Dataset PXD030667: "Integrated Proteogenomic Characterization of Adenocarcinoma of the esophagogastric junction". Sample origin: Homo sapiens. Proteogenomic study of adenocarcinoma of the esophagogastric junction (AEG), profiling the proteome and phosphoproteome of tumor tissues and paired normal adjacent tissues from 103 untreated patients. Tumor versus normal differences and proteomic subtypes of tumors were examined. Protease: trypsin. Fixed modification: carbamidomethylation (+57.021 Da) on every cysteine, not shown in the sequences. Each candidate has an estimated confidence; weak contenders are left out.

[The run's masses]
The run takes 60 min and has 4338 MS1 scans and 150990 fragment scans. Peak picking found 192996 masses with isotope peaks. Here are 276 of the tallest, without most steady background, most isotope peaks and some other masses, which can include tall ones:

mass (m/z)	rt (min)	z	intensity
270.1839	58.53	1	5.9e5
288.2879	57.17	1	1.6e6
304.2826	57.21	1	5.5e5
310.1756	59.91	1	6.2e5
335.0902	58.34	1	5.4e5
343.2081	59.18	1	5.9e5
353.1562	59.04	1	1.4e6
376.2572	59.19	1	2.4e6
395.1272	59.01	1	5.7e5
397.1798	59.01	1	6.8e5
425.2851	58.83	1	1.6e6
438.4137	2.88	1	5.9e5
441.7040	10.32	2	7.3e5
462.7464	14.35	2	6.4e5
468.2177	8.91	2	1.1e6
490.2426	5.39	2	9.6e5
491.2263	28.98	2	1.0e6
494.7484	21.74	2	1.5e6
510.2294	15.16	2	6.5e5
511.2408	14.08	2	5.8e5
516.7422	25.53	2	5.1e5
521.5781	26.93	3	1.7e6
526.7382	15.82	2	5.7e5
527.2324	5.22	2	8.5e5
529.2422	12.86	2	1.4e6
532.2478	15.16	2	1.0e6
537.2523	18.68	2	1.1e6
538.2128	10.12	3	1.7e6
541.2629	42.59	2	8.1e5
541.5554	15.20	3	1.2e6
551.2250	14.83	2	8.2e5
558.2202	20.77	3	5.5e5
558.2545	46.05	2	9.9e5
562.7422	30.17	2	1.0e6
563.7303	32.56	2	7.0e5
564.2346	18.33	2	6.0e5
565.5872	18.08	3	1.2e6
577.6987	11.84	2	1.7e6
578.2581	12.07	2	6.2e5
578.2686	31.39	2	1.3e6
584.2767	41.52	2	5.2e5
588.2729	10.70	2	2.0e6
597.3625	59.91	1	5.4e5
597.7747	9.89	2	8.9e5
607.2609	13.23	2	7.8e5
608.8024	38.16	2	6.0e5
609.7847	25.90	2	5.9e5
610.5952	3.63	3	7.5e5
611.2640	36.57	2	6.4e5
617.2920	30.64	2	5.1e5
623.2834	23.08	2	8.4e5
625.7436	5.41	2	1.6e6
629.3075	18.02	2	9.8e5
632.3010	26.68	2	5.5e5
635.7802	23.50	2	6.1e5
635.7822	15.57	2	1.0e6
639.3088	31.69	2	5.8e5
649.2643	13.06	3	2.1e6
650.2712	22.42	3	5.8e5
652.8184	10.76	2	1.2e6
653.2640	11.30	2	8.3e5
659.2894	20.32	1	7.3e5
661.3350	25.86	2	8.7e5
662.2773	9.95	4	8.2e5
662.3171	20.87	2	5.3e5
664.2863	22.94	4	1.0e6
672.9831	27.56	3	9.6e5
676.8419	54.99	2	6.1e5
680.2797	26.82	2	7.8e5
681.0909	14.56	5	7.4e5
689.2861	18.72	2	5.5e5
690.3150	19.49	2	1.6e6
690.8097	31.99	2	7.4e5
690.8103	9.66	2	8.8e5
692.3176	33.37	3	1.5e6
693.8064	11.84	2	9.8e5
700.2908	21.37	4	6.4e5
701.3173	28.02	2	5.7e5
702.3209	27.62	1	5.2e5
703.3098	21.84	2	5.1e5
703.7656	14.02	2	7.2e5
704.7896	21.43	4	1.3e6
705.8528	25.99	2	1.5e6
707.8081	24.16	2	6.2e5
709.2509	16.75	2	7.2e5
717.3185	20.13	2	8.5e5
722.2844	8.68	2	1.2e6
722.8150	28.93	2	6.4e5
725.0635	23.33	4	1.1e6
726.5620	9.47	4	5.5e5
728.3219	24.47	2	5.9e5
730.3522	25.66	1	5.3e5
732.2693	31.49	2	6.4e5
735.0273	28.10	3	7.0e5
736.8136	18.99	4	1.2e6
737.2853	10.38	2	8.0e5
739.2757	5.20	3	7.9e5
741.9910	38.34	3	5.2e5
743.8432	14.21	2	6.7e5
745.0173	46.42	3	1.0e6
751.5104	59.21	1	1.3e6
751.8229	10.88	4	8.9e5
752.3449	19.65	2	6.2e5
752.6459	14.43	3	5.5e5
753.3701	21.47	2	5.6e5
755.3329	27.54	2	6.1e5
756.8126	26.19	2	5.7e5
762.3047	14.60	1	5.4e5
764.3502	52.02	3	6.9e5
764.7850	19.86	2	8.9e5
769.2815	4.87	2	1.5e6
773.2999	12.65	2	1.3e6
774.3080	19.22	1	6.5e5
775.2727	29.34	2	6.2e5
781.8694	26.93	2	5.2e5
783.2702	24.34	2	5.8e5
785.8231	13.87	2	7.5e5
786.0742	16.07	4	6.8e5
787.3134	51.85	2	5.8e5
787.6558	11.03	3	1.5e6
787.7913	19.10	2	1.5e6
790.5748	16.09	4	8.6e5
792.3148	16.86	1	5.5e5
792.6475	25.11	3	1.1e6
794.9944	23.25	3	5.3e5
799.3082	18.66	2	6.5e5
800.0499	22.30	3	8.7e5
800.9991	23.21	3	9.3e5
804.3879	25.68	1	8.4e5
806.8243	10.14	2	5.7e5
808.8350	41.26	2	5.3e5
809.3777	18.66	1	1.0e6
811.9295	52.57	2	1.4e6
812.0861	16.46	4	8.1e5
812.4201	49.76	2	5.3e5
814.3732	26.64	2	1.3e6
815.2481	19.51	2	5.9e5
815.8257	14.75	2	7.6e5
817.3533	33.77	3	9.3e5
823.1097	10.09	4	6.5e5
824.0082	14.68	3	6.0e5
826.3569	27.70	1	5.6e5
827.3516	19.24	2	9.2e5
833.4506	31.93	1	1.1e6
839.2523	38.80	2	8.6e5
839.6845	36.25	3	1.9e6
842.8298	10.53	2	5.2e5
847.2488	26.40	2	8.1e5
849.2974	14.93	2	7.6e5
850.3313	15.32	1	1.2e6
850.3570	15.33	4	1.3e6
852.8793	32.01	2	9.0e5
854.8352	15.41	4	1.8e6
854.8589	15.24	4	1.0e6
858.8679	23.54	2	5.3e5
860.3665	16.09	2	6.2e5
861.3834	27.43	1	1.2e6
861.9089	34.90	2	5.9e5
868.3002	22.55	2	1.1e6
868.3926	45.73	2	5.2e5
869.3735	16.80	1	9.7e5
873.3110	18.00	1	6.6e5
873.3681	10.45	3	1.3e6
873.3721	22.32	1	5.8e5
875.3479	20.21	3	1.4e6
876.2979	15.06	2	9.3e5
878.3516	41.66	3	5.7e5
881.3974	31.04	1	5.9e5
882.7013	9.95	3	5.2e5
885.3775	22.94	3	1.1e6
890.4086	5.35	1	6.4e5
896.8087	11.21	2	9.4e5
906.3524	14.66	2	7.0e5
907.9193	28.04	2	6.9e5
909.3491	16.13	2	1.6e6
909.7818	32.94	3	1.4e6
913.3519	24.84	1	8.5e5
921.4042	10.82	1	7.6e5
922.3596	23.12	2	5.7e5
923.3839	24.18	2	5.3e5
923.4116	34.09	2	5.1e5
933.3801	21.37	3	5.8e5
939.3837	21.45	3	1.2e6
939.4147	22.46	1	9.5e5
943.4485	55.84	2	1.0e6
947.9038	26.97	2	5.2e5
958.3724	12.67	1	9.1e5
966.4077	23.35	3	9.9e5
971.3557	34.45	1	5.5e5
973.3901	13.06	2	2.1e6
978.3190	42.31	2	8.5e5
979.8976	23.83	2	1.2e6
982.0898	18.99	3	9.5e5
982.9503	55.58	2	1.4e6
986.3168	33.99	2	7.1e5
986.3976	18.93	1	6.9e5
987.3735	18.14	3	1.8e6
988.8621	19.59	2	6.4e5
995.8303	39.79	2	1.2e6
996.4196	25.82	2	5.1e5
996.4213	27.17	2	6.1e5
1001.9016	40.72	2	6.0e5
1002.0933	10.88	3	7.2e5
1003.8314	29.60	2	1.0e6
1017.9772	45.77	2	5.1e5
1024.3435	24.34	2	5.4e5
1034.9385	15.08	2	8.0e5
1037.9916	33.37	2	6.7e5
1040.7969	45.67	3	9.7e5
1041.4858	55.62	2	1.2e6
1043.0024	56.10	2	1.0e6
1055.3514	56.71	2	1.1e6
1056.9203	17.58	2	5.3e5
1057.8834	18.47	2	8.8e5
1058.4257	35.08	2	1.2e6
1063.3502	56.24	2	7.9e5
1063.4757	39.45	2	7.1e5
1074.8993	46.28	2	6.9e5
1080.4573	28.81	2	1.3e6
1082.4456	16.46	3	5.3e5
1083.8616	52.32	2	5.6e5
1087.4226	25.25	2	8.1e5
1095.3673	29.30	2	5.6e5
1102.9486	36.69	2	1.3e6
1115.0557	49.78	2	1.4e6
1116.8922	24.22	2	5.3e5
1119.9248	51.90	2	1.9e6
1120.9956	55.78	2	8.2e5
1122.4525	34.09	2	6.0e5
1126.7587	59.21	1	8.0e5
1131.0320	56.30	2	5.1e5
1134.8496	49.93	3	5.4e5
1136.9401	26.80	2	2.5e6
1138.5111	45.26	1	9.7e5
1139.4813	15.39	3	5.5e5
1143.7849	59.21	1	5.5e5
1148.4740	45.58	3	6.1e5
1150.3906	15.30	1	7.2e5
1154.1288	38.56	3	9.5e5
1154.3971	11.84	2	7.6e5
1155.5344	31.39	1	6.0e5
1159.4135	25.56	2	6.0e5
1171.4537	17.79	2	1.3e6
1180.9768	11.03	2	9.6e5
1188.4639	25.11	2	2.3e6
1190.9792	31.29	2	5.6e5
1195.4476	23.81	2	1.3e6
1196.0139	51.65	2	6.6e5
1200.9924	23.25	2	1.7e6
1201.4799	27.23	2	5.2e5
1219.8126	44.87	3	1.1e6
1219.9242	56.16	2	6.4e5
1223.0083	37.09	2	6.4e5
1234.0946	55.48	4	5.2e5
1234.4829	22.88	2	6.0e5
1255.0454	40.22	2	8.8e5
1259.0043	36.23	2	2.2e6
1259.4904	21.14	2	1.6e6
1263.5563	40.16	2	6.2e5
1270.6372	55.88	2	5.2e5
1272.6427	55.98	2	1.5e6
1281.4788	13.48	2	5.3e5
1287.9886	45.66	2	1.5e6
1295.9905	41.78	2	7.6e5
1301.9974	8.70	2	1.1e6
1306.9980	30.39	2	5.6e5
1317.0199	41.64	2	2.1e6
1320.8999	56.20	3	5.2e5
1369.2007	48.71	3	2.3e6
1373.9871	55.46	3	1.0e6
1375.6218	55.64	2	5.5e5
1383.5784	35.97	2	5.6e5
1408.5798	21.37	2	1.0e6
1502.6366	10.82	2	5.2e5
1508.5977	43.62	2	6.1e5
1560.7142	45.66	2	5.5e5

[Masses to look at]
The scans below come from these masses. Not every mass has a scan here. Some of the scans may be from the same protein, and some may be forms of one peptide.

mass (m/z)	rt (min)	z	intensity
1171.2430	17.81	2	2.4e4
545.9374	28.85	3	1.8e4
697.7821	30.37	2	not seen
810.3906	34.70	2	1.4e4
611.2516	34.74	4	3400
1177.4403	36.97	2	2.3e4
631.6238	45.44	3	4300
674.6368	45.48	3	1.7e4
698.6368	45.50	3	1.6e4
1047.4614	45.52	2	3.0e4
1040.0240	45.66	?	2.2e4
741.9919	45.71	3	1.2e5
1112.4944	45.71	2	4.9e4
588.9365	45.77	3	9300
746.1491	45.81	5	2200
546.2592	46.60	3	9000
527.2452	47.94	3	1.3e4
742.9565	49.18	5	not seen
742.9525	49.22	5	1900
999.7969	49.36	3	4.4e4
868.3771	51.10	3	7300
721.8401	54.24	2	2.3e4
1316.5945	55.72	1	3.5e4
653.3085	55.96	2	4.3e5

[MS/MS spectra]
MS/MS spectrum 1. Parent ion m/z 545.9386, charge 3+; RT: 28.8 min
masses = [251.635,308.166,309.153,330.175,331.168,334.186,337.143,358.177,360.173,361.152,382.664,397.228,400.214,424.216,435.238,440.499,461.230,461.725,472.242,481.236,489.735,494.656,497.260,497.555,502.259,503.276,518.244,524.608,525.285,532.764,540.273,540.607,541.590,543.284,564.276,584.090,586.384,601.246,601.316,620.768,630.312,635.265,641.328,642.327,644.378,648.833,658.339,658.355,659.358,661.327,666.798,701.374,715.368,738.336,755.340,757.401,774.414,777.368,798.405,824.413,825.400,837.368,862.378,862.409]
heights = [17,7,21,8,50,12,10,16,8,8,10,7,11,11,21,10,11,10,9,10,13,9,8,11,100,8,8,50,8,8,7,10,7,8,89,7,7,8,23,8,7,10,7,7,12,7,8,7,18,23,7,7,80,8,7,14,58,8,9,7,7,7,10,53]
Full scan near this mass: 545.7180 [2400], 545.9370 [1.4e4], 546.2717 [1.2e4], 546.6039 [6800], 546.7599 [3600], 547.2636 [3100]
Assigned peaks:
502.259  y4
251.635  y4++
658.355  y6
715.368  y7
862.409  y8
334.186  b3
435.238  b4
564.276  b5
661.327  b6
331.168  b6++
774.414  b7
461.230  b8++
489.735  b9++
518.244  b10++
641.328  y6-NH3
798.405  y8-CH4SO
524.608  precursor-CH4SO+++
540.273  precursor-NH3+++
358.177  int PLM(+15.99)
361.152  int M(+15.99)GGV
540.607  precursor-NH3+++ isotope
Possible peptides: {"PHVTEPLM(+15.99)GGVPETR": "99%"}
From: Anion exchange protein 2 (SLC4A2, P04920)

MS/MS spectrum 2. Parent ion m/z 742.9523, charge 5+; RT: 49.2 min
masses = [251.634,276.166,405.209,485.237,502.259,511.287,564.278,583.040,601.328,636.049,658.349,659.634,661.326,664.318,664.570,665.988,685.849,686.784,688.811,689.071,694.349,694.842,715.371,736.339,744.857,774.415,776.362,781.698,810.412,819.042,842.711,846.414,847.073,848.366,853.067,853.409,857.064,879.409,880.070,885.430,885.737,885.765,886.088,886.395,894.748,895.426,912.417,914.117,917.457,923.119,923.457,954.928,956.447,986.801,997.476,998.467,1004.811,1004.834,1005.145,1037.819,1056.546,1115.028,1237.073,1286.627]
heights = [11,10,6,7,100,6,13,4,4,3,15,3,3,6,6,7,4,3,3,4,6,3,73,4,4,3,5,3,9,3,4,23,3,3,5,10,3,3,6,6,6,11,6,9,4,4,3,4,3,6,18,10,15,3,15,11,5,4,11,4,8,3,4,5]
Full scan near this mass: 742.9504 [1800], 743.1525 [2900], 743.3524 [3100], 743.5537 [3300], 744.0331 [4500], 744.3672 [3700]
Assigned peaks:
276.166  y2
405.209  y3
502.259  y4
251.634  y4++
601.328  y5
658.349  y6
715.371  y7
846.414  y8
1056.546  y10
1286.627  y12
810.412  y15++
659.634  b20+++
842.711  b25+++
885.737  b26+++
485.237  y4-NH3
511.287  b6-H2O
997.476  b21-H3PO4++
564.278  int PHVTE
661.326  int PHVTEP
Possible peptides: {"ISAGSLGSLLGHHHGQGAES(+79.97)DPHVTEPLMGGVPETR": "30%", "ISAGS(+79.97)LGSLLGHHHGQGAESDPHVTEPLMGGVPETR": "25%", "IS(+79.97)AGSLGSLLGHHHGQGAESDPHVTEPLMGGVPETR": "20%", "ISAGSLGS(+79.97)LLGHHHGQGAESDPHVTEPLMGGVPETR": "15%"}
From: Anion exchange protein 2 (SLC4A2, P04920)

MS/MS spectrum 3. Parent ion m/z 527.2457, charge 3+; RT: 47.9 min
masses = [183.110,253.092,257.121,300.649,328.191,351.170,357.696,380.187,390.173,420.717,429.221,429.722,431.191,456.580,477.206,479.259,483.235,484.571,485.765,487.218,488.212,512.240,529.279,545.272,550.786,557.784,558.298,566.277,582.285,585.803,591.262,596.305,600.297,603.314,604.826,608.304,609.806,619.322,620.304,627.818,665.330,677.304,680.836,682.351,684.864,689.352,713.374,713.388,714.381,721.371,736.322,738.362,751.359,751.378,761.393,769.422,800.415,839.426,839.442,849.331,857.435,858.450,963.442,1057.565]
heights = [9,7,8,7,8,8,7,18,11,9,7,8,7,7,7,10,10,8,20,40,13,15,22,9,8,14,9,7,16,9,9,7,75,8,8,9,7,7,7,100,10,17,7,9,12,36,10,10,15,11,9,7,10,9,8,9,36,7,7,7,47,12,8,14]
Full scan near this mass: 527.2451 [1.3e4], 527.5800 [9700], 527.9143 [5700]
Assigned peaks:
487.218  y4
600.297  y5
300.649  y5++
713.388  y6
800.415  y7
857.435  y8
429.221  y8++
485.765  y9++
1057.565  y10
529.279  y10++
557.784  y11++
839.426  y8-H2O
627.818  y13-H3PO4++
512.240  b6-H3PO4
682.351  b8-H3PO4
Possible peptides: {"NIS(+79.97)AGSLGSLLGHHH": "99%"}
From: Anion exchange protein 2 (SLC4A2, P04920)

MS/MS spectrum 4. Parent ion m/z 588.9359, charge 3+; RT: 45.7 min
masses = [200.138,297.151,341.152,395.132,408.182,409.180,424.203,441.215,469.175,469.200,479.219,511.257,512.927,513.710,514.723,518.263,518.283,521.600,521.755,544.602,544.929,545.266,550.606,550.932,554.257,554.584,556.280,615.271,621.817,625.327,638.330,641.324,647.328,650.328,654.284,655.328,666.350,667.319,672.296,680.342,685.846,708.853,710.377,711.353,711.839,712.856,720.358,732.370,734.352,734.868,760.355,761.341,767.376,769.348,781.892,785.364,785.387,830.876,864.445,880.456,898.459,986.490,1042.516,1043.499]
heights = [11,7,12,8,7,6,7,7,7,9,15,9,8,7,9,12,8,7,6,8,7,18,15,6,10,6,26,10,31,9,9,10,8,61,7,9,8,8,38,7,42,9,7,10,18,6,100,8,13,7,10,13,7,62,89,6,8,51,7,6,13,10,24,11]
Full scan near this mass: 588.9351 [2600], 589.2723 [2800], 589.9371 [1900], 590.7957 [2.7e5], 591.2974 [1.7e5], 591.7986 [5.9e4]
Relative to scan 3, the neutral mass is about 185.07 Da heavier. Moved by the same mass, divided by the ion's charge: scan 3's y4 to 672.296 (y6 here), y6 to 898.459 (y8 here), y8 to 1042.516 (y10 here), y8++ to 521.755 (y10++ here), y10++ to 621.817 (y12++ here).
Assigned peaks:
341.152  y3
615.271  y5
672.296  y6
785.387  y7
898.459  y8
1042.516  y10
521.755  y10++
621.817  y12++
650.328  y13++
685.846  y14++
769.348  y15++
395.132  b3
441.215  y8-NH3++
641.324  y13-H2O++
720.358  y15-H3PO4++
760.355  y15-H2O++
297.151  b3-H3PO4
625.327  b7-H3PO4
732.370  b15-H3PO4++
200.138  a2
556.280  precursor-H3PO4+++
469.200  int GHHH
Possible peptides: {"NIS(+79.97)AGSLGSLLGHHHGQ": "99%"}
From: Anion exchange protein 2 (SLC4A2, P04920)

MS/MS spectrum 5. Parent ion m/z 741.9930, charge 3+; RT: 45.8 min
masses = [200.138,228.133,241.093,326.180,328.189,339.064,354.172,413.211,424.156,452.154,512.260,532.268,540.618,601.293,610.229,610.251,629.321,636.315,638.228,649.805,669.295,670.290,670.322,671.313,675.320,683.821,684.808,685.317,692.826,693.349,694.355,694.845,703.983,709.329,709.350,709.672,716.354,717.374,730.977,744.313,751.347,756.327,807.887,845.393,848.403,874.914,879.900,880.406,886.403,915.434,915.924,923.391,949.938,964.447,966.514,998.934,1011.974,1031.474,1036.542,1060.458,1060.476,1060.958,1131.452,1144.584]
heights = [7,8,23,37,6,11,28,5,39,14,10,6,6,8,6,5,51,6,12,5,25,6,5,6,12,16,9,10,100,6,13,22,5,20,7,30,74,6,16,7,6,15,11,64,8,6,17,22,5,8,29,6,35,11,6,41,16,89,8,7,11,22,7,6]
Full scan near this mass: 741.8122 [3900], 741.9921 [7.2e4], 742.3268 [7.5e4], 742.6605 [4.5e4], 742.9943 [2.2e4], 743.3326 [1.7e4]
Relative to scan 4, the neutral mass is about 459.17 Da heavier. Moved by the same mass, divided by the ion's charge: that scan's y6 to 1131.452 (y11 here), y10++ to 751.347 (y15++ here), y13++ to 879.900 (y18++ here), y14++ to 915.434 (y19++ here), y15++ to 998.934 (y20++ here).
Assigned peaks:
1131.452  y11
751.347  y15++
807.887  y16++
879.900  y18++
915.434  y19++
998.934  y20++
703.983  y21+++
228.133  b2
610.229  b6
670.322  y13-H2O++
949.938  y20-H3PO4++
200.138  a2
709.329  precursor-H3PO4+++
880.406  y18++ isotope
Possible peptides: {"NIS(+79.97)AGSLGSLLGHHHGQGAESD": "50%", "something else": "50%"}
From: Anion exchange protein 2 (SLC4A2, P04920), if the peptide is right

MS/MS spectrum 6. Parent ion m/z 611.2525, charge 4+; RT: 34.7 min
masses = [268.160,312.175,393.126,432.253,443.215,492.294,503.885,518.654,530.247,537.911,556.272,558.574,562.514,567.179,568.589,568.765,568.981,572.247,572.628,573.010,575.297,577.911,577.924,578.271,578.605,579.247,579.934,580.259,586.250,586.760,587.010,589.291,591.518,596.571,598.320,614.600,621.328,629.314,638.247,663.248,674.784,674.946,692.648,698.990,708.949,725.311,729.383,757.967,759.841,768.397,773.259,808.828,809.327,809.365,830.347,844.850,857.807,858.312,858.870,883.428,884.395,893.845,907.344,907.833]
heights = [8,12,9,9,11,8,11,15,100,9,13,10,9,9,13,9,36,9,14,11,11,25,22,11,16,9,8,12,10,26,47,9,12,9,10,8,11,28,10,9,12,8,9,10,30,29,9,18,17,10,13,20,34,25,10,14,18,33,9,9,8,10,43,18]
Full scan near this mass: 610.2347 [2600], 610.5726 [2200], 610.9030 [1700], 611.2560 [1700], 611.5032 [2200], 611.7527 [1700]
Assigned peaks:
312.175  y2
443.215  y3
530.247  y4
629.314  y5
708.949  y18+++
757.967  y19+++
857.807  b15++
907.344  b16++
638.247  b17+++
586.760  precursor-H3PO4++++
587.010  precursor-H3PO4++++ isotope
858.312  b15++ isotope
Possible peptides: {"GLFGQHGEREPS(+79.97)S(+79.97)GDVVSMHR": "90%"}
From: G-protein coupled receptor 20 (GPR20, Q99678)

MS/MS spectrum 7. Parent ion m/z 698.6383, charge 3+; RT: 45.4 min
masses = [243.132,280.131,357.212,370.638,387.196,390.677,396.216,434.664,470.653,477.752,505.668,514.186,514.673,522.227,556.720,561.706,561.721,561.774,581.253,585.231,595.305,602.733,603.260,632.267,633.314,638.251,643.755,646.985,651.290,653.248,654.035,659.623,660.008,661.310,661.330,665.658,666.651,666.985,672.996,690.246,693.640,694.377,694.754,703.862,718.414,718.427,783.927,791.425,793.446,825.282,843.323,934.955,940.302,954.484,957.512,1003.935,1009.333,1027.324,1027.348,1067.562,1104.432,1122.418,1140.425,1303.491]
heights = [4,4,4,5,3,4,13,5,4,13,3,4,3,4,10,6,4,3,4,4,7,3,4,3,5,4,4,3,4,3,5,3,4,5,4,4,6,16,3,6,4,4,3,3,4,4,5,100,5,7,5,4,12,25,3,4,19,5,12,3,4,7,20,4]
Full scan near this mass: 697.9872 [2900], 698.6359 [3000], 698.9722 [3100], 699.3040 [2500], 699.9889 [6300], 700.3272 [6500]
Assigned peaks:
595.305  y5
694.377  y6
791.425  y7
396.216  y7++
954.484  y8
477.752  y8++
1067.562  y9
1003.935  y18++
825.282  b8
940.302  b9
470.653  b9++
1027.348  b10
514.186  b10++
1140.425  b11
1303.491  b12
357.212  y3-H2O
1009.333  b10-H2O
505.668  b10-NH3++
1122.418  b11-H2O
561.721  b11-H2O++
603.260  b12-H3PO4++
Possible peptides: {"SDRGS(+79.97)GQGDSLYPVGYLDK": "70%", "S(+79.97)DRGSGQGDSLYPVGYLDK": "20%"}
From: ER membrane protein complex subunit 4 (EMC4, Q5J8M3)

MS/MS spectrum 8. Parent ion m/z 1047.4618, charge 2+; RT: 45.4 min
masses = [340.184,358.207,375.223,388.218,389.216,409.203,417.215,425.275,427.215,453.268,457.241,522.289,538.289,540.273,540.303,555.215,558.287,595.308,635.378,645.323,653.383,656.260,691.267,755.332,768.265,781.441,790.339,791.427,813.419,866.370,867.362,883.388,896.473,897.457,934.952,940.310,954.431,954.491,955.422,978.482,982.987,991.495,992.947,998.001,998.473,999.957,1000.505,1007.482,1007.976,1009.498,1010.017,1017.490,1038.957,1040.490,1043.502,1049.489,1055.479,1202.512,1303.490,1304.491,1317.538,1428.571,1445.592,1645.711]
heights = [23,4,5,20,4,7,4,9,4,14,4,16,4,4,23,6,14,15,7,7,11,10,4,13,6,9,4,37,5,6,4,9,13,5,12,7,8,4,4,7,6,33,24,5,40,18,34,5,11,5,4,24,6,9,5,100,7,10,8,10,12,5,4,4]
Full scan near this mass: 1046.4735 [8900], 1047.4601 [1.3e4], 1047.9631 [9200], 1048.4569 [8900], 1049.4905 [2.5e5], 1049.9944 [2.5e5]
Assigned peaks:
375.223  y3
538.289  y4
595.308  y5
791.427  y7
954.491  y8
768.265  b7
940.310  b9
1303.490  b12
998.473  precursor-H3PO4++
1304.491  b12 isotope
Possible peptides: {"S(+79.97)DRGSGQGDSLYPVGYLDK": "75%", "SDRGS(+79.97)GQGDSLYPVGYLDK": "15%"}
From: ER membrane protein complex subunit 4 (EMC4, Q5J8M3)

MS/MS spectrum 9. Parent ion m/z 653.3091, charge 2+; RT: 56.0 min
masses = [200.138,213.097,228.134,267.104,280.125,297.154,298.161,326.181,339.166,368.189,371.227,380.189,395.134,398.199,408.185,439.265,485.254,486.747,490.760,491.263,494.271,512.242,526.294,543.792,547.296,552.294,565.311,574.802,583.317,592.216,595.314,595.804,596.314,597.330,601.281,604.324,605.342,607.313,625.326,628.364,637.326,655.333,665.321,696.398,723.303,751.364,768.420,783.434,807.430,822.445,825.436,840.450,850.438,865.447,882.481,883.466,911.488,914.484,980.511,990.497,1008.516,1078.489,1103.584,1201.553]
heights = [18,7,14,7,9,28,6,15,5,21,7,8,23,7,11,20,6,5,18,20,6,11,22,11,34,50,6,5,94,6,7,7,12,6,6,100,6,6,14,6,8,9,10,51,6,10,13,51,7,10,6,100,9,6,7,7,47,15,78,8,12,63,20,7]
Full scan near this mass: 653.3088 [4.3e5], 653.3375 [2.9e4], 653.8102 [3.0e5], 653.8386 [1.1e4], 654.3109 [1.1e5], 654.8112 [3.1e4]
Against scan 3, this peptide measures about 274.11 Da lighter. Shifted by that mass: that scan's y5 to 326.181 (y3 here), y6 to 439.265 (y4 here), y7 to 526.294 (y5 here), y8 to 583.317 (y6 here).
Assigned peaks:
213.097  y2
326.181  y3
439.265  y4
526.294  y5
583.317  y6
696.398  y7
783.434  y8
840.450  y9
911.488  y10
1078.489  y11
228.134  b2
395.134  b3
723.303  b7
565.311  y6-H2O
822.445  y9-H2O
980.511  y11-H3PO4
490.760  y11-H3PO4++
547.296  y12-H3PO4++
297.154  b3-H3PO4
368.189  b4-H3PO4
512.242  b6-H3PO4
592.216  b6-H2O
625.326  b7-H3PO4
200.138  a2
604.324  precursor-H3PO4++
371.227  int LGSL
491.263  y11-H3PO4++ isotope
Possible peptides: {"NIS(+79.97)AGSLGSLLGH": "99%"}
From: Anion exchange protein 2 (SLC4A2, P04920)

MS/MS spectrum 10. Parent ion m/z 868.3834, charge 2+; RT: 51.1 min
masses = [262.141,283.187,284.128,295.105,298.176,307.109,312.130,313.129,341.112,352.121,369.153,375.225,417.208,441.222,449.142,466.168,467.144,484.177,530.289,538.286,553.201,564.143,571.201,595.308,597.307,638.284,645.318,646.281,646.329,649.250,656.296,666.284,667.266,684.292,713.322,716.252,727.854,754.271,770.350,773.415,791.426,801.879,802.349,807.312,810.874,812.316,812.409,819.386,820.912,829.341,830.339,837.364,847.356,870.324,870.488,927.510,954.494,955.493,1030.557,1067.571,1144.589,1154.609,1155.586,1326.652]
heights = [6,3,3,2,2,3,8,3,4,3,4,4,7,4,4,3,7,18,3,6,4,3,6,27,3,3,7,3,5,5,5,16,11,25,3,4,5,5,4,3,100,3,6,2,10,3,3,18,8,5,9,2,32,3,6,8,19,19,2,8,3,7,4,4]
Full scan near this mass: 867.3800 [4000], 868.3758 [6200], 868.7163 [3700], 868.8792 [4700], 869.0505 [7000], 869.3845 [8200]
Assigned peaks:
262.141  y2
375.225  y3
538.286  y4
595.308  y5
791.426  y7
954.494  y8
1067.571  y9
1154.609  y10
1326.652  y12
727.854  y13++
773.415  y7-H2O
312.130  b4-H3PO4
369.153  b5-H3PO4
484.177  b6-H3PO4
564.143  b6-H2O
571.201  b7-H3PO4
684.292  b8-H3PO4
847.356  b9-H3PO4
819.386  precursor-H3PO4++
955.493  y8 isotope
Possible peptides: {"GS(+79.97)GQGDSLYPVGYLDK": "99%"}
From: ER membrane protein complex subunit 4 (EMC4, Q5J8M3)

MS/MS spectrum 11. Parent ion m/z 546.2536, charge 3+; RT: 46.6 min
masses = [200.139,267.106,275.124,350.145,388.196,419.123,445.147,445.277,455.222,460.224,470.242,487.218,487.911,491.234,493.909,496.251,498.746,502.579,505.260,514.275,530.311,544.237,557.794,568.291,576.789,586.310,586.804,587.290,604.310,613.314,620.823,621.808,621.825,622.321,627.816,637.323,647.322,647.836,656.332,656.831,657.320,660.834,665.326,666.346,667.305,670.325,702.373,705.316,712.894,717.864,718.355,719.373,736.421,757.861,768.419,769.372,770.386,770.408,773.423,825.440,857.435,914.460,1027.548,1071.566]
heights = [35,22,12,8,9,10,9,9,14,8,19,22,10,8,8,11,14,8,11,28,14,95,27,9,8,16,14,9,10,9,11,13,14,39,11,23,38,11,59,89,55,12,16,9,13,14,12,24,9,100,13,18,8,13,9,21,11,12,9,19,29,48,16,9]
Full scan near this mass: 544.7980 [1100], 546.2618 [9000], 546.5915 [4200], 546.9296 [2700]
Relative to scan 3, this peptide measures about 57.02 Da heavier. Moved by the same mass: that scan's y4 to 544.237 (y5 here), y5 to 657.320 (y6 here), y6 to 770.408 (y7 here), y7 to 857.435 (y8 here), y8 to 914.460 (y9 here).
Assigned peaks:
487.218  y4
544.237  y5
657.320  y6
770.408  y7
857.435  y8
914.460  y9
1027.548  y10
514.275  y10++
557.794  y11++
586.310  y12++
621.825  y13++
705.316  y14++
505.260  y10-H2O++
656.332  y14-H3PO4++
769.372  b9-H3PO4
200.139  a2
656.831  y14-H3PO4++ isotope
Possible peptides: {"NIS(+79.97)AGSLGSLLGHHHG": "99%"}
From: Anion exchange protein 2 (SLC4A2, P04920)

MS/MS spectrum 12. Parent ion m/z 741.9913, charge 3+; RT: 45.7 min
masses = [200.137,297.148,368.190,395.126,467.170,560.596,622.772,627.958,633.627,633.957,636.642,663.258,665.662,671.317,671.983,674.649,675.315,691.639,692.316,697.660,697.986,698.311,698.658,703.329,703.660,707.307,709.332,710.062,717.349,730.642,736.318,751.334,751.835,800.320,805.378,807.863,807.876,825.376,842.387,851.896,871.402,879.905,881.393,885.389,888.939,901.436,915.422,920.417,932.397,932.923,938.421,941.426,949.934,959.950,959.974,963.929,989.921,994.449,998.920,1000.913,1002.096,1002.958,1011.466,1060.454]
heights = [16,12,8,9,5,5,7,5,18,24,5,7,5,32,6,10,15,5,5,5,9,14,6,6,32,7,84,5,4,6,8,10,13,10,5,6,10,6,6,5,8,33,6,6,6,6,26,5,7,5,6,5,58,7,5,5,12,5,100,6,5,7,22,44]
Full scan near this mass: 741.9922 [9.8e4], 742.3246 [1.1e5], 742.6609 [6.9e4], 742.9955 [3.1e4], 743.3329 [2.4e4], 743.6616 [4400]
Against scan 4, the neutral mass is about 459.17 Da heavier. Shared peaks include that scan's b3. Moved by the same mass, divided by the ion's charge: that scan's y3 to 800.320 (y8 here), y10++ to 751.334 (y15++ here), y13++ to 879.905 (y18++ here), y14++ to 915.422 (y19++ here), y15++ to 998.920 (y20++ here).
Assigned peaks:
663.258  y7
800.320  y8
622.772  y12++
751.334  y15++
807.876  y16++
879.905  y18++
915.422  y19++
998.920  y20++
395.126  b3
842.387  y17-H2O++
871.402  y18-NH3++
949.934  y20-H3PO4++
989.921  y20-H2O++
297.148  b3-H3PO4
368.190  b4-H3PO4
888.939  b19-H3PO4++
200.137  a2
709.332  precursor-H3PO4+++
736.318  precursor-NH3+++
751.835  y15++ isotope
Possible peptides: {"NIS(+79.97)AGSLGSLLGHHHGQGAESD": "90%"}
From: Anion exchange protein 2 (SLC4A2, P04920)

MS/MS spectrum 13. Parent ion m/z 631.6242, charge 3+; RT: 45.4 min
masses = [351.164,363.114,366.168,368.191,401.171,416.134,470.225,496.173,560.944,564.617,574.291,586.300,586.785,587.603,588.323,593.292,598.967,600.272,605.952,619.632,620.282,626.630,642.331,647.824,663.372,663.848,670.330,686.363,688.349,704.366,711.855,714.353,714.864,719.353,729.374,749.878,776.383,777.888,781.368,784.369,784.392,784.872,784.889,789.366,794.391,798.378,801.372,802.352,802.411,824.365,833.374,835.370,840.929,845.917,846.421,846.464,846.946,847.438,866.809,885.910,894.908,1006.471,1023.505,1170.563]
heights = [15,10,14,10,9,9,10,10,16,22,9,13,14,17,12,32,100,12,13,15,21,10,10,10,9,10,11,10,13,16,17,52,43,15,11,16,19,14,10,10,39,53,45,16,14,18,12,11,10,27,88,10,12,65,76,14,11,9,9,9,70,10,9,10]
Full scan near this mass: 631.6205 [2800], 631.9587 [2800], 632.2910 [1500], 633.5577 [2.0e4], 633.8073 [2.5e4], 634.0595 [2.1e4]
Relative to scan 4, the neutral mass is about 128.06 Da heavier. Moved by the same mass, divided by the ion's charge: that scan's y10 to 1170.563 (y12 here), y13++ to 714.353 (y15++ here), y14++ to 749.878 (y16++ here), y15++ to 833.374 (y17++ here).
Assigned peaks:
1170.563  y12
642.331  y13++
714.353  y15++
749.878  y16++
833.374  y17++
781.368  b15++
784.392  y17-H3PO4++
824.365  y17-H2O++
840.929  y18-H3PO4++
368.191  b4-H3PO4
663.848  b14-H3PO4++
801.372  b16-NH3++
598.967  precursor-H3PO4+++
784.889  y17-H3PO4++ isotope
Possible peptides: {"NIS(+79.97)AGSLGSLLGHHHGQGA": "85%", "something else": "15%"}
From: Anion exchange protein 2 (SLC4A2, P04920)

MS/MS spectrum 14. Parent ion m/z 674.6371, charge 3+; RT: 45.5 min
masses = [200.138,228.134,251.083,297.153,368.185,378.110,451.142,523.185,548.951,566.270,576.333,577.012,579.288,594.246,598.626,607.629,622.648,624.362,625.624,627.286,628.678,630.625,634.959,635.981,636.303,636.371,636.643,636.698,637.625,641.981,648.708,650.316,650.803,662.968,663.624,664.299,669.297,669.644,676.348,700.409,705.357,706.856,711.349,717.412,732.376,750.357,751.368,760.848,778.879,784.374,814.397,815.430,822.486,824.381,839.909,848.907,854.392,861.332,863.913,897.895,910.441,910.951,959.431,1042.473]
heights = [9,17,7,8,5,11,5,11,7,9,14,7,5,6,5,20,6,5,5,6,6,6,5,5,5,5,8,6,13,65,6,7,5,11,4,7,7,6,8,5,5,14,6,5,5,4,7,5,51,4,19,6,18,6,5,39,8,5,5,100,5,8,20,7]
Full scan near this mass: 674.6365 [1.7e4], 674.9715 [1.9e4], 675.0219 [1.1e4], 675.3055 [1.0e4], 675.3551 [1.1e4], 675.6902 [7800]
Relative to scan 13, the neutral mass is about 129.04 Da heavier. Shifted by that mass, divided by the ion's charge: that scan's y13++ to 706.856 (y14++ here), y15++ to 778.879 (y16++ here), y16++ to 814.397 (y17++ here), y17++ to 897.895 (y18++ here).
Assigned peaks:
1042.473  y10
650.316  y13++
706.856  y14++
750.357  y15++
778.879  y16++
814.397  y17++
897.895  y18++
228.134  b2
523.185  b5
848.907  y18-H3PO4++
297.153  b3-H3PO4
378.110  b3-NH3
732.376  b15-H3PO4++
200.138  a2
641.981  precursor-H3PO4+++
Possible peptides: {"NIS(+79.97)AGSLGSLLGHHHGQGAE": "90%"}
From: Anion exchange protein 2 (SLC4A2, P04920)

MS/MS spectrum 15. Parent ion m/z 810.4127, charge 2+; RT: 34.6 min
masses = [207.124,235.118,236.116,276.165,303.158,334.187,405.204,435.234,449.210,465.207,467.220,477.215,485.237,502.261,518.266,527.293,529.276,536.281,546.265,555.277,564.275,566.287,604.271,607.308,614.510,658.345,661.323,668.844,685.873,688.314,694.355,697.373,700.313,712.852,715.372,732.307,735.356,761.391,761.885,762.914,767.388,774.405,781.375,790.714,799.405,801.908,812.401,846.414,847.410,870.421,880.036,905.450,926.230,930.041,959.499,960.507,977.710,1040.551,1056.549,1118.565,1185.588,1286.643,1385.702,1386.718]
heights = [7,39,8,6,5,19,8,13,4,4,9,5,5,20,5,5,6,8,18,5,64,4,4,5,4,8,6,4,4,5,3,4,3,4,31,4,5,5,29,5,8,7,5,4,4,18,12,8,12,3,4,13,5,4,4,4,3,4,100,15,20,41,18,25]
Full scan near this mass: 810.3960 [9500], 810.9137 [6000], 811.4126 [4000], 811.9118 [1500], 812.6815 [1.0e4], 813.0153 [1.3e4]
Relative to scan 1, the neutral mass is about 15.98 Da lighter. Shared peaks include scan 1's b3, b4, b5, b6, b7, y4, y6 and y7. Moved by the same mass: scan 1's y8 to 846.414.
Assigned peaks:
276.165  y2
405.204  y3
502.261  y4
658.345  y6
715.372  y7
846.414  y8
959.499  y9
1056.549  y10
1185.588  y11
1286.643  y12
1385.702  y13
761.885  y14++
235.118  b2
334.187  b3
435.234  b4
564.275  b5
661.323  b6
774.405  b7
905.450  b8
1118.565  b11
485.237  y4-NH3
546.265  b5-H2O
207.124  a2
536.281  a5
801.908  precursor-NH3++
467.220  int HVTE
960.507  y9 isotope
Possible peptides: {"PHVTEPLMGGVPETR": "99%"}
From: Anion exchange protein 2 (SLC4A2, P04920)

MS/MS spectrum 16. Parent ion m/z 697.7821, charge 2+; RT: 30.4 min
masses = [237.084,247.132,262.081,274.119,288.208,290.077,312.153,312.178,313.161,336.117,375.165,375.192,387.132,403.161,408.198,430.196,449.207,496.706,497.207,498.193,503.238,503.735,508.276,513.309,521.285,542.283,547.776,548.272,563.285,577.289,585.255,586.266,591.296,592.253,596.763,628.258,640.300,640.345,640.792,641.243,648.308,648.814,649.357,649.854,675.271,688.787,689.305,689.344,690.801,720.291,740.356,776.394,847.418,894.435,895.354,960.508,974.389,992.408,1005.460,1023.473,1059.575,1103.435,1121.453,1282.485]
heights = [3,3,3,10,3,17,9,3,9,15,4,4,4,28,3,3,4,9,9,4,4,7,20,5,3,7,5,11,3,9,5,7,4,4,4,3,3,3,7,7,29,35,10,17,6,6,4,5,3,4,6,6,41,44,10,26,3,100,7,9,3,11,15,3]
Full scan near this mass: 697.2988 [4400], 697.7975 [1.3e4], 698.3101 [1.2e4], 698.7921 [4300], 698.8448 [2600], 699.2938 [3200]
Assigned peaks:
508.276  y4
675.271  y5
895.354  y7
992.408  y8
496.706  y8++
1121.453  y9
641.243  y10++
274.119  b2
403.161  b3
720.291  b6
577.289  y5-H3PO4
740.356  y6-H3PO4
894.435  y8-H3PO4
974.389  y8-H2O
1023.473  y9-H3PO4
1103.435  y9-H2O
592.253  y10-H3PO4++
375.165  a3
688.787  precursor-H2O++
290.077  int CE
387.132  int CEP
497.207  y8++ isotope
Possible peptides: {"ICEPGYS(+79.97)PTYK": "99%"}
From: Cathepsin B (CTSB, P07858)

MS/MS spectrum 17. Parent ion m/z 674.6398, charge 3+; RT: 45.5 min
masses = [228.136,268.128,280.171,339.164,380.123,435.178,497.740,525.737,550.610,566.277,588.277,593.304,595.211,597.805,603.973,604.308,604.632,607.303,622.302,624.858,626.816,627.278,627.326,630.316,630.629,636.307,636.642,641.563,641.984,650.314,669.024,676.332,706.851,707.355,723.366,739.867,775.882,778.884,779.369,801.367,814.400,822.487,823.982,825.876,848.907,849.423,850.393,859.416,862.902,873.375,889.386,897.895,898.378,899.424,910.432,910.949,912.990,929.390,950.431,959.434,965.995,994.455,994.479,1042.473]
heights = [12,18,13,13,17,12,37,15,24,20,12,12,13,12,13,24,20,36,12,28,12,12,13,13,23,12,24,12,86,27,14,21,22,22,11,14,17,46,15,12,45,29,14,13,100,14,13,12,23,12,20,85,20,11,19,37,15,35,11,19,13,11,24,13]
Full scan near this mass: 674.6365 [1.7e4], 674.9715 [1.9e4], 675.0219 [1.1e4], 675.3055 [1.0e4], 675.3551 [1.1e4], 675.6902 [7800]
The same precursor as scan 14 and at about the same time. Recurring here: scan 14's b2, y10, y13++, y14++, y16++, y17++ and y18++.
Assigned peaks:
929.390  y9
1042.473  y10
650.314  y13++
706.851  y14++
778.884  y16++
814.400  y17++
897.895  y18++
228.136  b2
848.907  y18-H3PO4++
889.386  y18-NH3++
801.367  b16-NH3++
641.984  precursor-H3PO4+++
707.355  y14++ isotope
Possible peptides: {"NIS(+79.97)AGSLGSLLGHHHGQGAE": "80%", "something else": "20%"}
From: Anion exchange protein 2 (SLC4A2, P04920), if the peptide is right

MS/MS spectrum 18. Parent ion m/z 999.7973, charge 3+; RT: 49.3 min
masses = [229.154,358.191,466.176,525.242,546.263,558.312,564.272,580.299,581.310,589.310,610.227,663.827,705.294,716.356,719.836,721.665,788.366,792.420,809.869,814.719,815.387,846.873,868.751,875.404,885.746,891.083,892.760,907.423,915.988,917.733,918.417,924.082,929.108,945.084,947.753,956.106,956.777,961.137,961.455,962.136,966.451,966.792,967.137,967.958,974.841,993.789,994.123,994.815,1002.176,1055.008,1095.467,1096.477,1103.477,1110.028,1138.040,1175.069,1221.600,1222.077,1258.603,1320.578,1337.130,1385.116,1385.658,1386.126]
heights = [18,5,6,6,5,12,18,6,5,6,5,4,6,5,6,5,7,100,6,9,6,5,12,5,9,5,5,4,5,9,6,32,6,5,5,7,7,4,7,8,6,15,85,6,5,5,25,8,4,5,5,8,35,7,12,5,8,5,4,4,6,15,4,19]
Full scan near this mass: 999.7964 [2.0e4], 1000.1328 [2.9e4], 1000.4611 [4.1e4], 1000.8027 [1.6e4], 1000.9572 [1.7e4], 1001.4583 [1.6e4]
Assigned peaks:
229.154  y2
358.191  y3
558.312  y5
792.420  y7
1138.040  y22++
1385.658  y27++
924.082  y27+++
466.176  b4
610.227  b6
809.869  b16++
1103.477  b22++
1320.578  b26++
1385.116  b27++
846.873  y16-H2O++
705.294  b7-H2O
967.137  precursor-H3PO4+++
993.789  precursor-H2O+++
994.123  precursor-NH3+++
564.272  int PHVTE
Possible peptides: {"NIS(+79.97)AGSLGSLLGHHHGQGAESDPHVTEPL": "75%", "NISAGS(+79.97)LGSLLGHHHGQGAESDPHVTEPL": "15%"}
From: Anion exchange protein 2 (SLC4A2, P04920)

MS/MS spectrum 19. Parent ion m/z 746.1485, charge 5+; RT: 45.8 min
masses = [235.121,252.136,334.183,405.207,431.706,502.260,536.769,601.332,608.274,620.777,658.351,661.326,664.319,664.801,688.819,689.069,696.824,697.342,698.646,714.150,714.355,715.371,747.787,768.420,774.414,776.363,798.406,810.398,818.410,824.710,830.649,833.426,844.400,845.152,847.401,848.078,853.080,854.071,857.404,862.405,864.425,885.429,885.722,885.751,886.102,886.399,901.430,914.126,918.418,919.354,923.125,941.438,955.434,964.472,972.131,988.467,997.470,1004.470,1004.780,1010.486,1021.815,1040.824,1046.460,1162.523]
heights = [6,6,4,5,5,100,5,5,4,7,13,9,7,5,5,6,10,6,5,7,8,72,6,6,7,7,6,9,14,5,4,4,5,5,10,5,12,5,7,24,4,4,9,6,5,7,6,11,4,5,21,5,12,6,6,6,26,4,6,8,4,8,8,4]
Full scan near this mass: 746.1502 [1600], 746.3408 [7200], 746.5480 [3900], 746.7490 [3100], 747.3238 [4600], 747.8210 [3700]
Assigned peaks:
405.207  y3
502.260  y4
601.332  y5
658.351  y6
715.371  y7
862.405  y8
431.706  y8++
536.769  y10++
818.410  y15++
1046.460  b21++
1004.780  b29+++
798.406  y8-CH4SO
844.400  y8-H2O
768.420  b9-H3PO4
997.470  b21-H3PO4++
334.183  int PHV
661.326  int PHVTEP
Possible peptides: {"ISAGSLGS(+79.97)LLGHHHGQGAESDPHVTEPLM(+15.99)GGVPETR": "25%", "ISAGS(+79.97)LGSLLGHHHGQGAESDPHVTEPLM(+15.99)GGVPETR": "25%", "IS(+79.97)AGSLGSLLGHHHGQGAESDPHVTEPLM(+15.99)GGVPETR": "20%", "ISAGSLGSLLGHHHGQGAES(+79.97)DPHVTEPLM(+15.99)GGVPETR": "15%"}
From: Anion exchange protein 2 (SLC4A2, P04920)

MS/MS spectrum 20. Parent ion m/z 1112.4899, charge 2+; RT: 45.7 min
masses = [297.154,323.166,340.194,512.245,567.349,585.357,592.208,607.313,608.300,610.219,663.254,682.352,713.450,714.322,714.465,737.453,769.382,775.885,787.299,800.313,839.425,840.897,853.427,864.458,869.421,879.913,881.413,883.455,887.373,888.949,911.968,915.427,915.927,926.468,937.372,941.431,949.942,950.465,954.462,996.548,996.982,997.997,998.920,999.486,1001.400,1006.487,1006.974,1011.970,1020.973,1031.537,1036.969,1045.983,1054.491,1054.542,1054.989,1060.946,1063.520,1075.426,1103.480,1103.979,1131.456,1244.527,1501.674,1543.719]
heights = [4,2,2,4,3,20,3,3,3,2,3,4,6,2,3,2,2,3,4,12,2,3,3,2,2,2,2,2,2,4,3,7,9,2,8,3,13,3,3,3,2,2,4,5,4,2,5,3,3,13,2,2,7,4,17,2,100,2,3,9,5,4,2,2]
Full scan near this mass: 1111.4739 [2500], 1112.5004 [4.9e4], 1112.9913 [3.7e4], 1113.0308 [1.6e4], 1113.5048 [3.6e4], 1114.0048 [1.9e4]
Same neutral mass as scan 12, at another charge and at about the same time. Recurring here: scan 12's y7, y8, y18++, y19++ and y20++.
Assigned peaks:
663.254  y7
800.313  y8
937.372  y9
1131.456  y11
1244.527  y12
1501.674  y15
879.913  y18++
915.427  y19++
998.920  y20++
610.219  b6
1045.983  b21++
714.322  y14-NH3++
949.942  y20-H3PO4++
1006.487  y21-H3PO4++
297.154  b3-H3PO4
512.245  b6-H3PO4
592.208  b6-H2O
682.352  b8-H3PO4
769.382  b9-H3PO4
1543.719  b15-H2O
853.427  b18-H3PO4++
888.949  b19-H3PO4++
996.982  b21-H3PO4++
1036.969  b21-H2O++
1063.520  precursor-H3PO4++
1103.480  precursor-H2O++
1103.979  precursor-NH3++
915.927  y19++ isotope
Possible peptides: {"NIS(+79.97)AGSLGSLLGHHHGQGAESD": "98%"}
From: Anion exchange protein 2 (SLC4A2, P04920)

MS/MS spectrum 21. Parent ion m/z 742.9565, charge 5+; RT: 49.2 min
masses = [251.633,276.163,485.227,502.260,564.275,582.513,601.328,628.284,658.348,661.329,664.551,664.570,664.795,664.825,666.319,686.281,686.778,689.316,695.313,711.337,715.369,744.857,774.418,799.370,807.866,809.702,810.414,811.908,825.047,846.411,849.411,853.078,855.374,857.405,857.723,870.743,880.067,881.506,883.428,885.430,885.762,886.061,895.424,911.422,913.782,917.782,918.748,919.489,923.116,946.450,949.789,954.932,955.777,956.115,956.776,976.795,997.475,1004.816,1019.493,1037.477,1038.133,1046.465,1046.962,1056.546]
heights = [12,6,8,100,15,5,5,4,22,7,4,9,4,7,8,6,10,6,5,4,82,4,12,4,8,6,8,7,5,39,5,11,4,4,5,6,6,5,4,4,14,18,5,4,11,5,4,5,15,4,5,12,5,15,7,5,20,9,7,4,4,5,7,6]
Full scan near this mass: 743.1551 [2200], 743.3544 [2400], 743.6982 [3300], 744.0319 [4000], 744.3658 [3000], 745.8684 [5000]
Assigned peaks:
276.163  y2
502.260  y4
251.633  y4++
601.328  y5
658.348  y6
715.369  y7
846.411  y8
1056.546  y10
810.414  y15++
911.422  y26+++
1046.465  b21++
955.777  b28+++
1037.477  b31+++
881.506  b10-H3PO4
997.475  b21-H3PO4++
564.275  int PHVTE
661.329  int PHVTEP
956.115  b28+++ isotope
1046.962  b21++ isotope
Possible peptides: {"ISAGS(+79.97)LGSLLGHHHGQGAESDPHVTEPLMGGVPETR": "30%", "ISAGSLGS(+79.97)LLGHHHGQGAESDPHVTEPLMGGVPETR": "25%", "IS(+79.97)AGSLGSLLGHHHGQGAESDPHVTEPLMGGVPETR": "20%", "ISAGSLGSLLGHHHGQGAES(+79.97)DPHVTEPLMGGVPETR": "15%"}
From: Anion exchange protein 2 (SLC4A2, P04920)

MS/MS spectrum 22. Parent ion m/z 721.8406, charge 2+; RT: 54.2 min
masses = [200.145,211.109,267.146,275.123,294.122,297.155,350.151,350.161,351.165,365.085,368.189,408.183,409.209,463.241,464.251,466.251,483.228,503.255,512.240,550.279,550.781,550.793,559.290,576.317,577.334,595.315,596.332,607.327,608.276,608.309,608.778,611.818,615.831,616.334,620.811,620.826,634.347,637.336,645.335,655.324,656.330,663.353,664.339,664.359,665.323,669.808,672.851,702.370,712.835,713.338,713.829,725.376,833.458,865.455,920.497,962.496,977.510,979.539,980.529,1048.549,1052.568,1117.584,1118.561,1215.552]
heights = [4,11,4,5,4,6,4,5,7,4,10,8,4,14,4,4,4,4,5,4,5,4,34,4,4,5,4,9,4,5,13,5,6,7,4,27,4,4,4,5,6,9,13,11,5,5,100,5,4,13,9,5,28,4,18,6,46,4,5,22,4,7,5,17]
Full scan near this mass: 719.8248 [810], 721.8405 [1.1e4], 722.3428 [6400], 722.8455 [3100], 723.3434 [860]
Relative to scan 3, the neutral mass is about 137.05 Da lighter. Moved by the same mass: scan 3's y4 to 350.161 (y3 here), y5 to 463.241 (y4 here), y7 to 663.353 (y6 here), y10 to 920.497 (y9 here).
Assigned peaks:
350.161  y3
463.241  y4
576.317  y5
663.353  y6
833.458  y8
920.497  y9
977.510  y10
1048.549  y11
1215.552  y12
608.276  y12++
275.123  y2-H2O
645.335  y6-H2O
702.370  y7-H2O
1117.584  y12-H3PO4
559.290  y12-H3PO4++
615.831  y13-H3PO4++
211.109  b2-NH3
297.155  b3-H3PO4
368.189  b4-H3PO4
512.240  b6-H3PO4
1052.568  b12-H3PO4
595.315  b13-H3PO4++
672.851  precursor-H3PO4++
712.835  precursor-H2O++
713.338  precursor-NH3++
616.334  y13-H3PO4++ isotope
Possible peptides: {"NIS(+79.97)AGSLGSLLGHH": "99%"}
From: Anion exchange protein 2 (SLC4A2, P04920)

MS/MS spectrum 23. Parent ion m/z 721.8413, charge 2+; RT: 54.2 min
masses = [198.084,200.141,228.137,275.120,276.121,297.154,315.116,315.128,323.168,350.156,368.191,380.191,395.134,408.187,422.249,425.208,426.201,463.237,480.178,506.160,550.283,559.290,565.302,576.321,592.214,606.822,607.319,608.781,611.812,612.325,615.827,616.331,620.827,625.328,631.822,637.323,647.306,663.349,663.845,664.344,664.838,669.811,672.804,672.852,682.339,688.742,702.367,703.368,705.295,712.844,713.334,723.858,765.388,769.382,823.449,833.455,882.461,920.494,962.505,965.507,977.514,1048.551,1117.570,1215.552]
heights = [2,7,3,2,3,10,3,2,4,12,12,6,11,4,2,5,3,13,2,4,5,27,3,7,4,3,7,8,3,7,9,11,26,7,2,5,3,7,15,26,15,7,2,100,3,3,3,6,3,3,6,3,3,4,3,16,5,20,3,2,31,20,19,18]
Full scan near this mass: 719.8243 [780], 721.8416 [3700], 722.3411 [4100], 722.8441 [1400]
Same precursor as scan 22 and at about the same time. Recurring here: scan 22's y4, y5, y6, y8, y9, y10, y11 and y12.
Assigned peaks:
350.156  y3
463.237  y4
576.321  y5
663.349  y6
833.455  y8
920.494  y9
977.514  y10
1048.551  y11
1215.552  y12
228.137  b2
395.134  b3
702.367  y7-H2O
1117.570  y12-H3PO4
559.290  y12-H3PO4++
615.827  y13-H3PO4++
297.154  b3-H3PO4
368.191  b4-H3PO4
425.208  b5-H3PO4
506.160  b5-NH3
592.214  b6-H2O
625.328  b7-H3PO4
705.295  b7-H2O
682.339  b8-H3PO4
769.382  b9-H3PO4
882.461  b10-H3PO4
200.141  a2
672.852  precursor-H3PO4++
712.844  precursor-H2O++
713.334  precursor-NH3++
616.331  y13-H3PO4++ isotope
Possible peptides: {"NIS(+79.97)AGSLGSLLGHH": "99%"}
From: Anion exchange protein 2 (SLC4A2, P04920)

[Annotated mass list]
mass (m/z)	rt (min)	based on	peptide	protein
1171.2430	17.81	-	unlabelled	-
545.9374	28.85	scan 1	PHVTEPLM(+15.99)GGVPETR	SLC4A2
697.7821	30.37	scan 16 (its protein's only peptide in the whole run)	ICEPGYS(+79.97)PTYK	CTSB (rests on one peptide)
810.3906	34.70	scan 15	PHVTEPLMGGVPETR	SLC4A2
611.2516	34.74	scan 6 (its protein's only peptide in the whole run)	GLFGQHGEREPS(+79.97)S(+79.97)GDVVSMHR	GPR20 (rests on one peptide)
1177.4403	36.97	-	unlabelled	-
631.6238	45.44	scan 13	NIS(+79.97)AGSLGSLLGHHHGQGA	SLC4A2
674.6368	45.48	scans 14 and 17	NIS(+79.97)AGSLGSLLGHHHGQGAE	SLC4A2
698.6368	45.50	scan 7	SDRGS(+79.97)GQGDSLYPVGYLDK (site uncertain)	EMC4
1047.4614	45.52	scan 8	S(+79.97)DRGSGQGDSLYPVGYLDK (site uncertain)	EMC4
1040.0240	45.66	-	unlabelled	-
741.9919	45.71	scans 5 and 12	NIS(+79.97)AGSLGSLLGHHHGQGAESD	SLC4A2
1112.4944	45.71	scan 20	NIS(+79.97)AGSLGSLLGHHHGQGAESD	SLC4A2
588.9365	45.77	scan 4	NIS(+79.97)AGSLGSLLGHHHGQ	SLC4A2
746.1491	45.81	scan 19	ISAGSLGS(+79.97)LLGHHHGQGAESDPHVTEPLM(+15.99)GGVPETR (site uncertain)	SLC4A2
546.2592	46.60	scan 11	NIS(+79.97)AGSLGSLLGHHHG	SLC4A2
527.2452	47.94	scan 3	NIS(+79.97)AGSLGSLLGHHH	SLC4A2
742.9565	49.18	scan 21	ISAGS(+79.97)LGSLLGHHHGQGAESDPHVTEPLMGGVPETR (site uncertain)	SLC4A2
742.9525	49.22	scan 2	ISAGSLGSLLGHHHGQGAES(+79.97)DPHVTEPLMGGVPETR (site uncertain)	SLC4A2
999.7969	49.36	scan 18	NIS(+79.97)AGSLGSLLGHHHGQGAESDPHVTEPL (site uncertain)	SLC4A2
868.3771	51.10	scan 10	GS(+79.97)GQGDSLYPVGYLDK	EMC4
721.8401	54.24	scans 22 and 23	NIS(+79.97)AGSLGSLLGHH	SLC4A2
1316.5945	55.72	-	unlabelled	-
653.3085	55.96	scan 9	NIS(+79.97)AGSLGSLLGH	SLC4A2

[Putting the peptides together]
- Scans 1, 2, 3, 4, 9, 11, 12, 13, 14, 15, 18, 19, 20, 21, 22 and 23: 11 peptides of Anion exchange protein 2 (SLC4A2, P04920). These scans cover residues 441-477 of its 1241 residues. Scans 5 and 17 may belong here too.
- Scans 7, 8 and 10: 2 peptides of ER membrane protein complex subunit 4 (EMC4, Q5J8M3). These scans cover residues 32-50 of its 183 residues.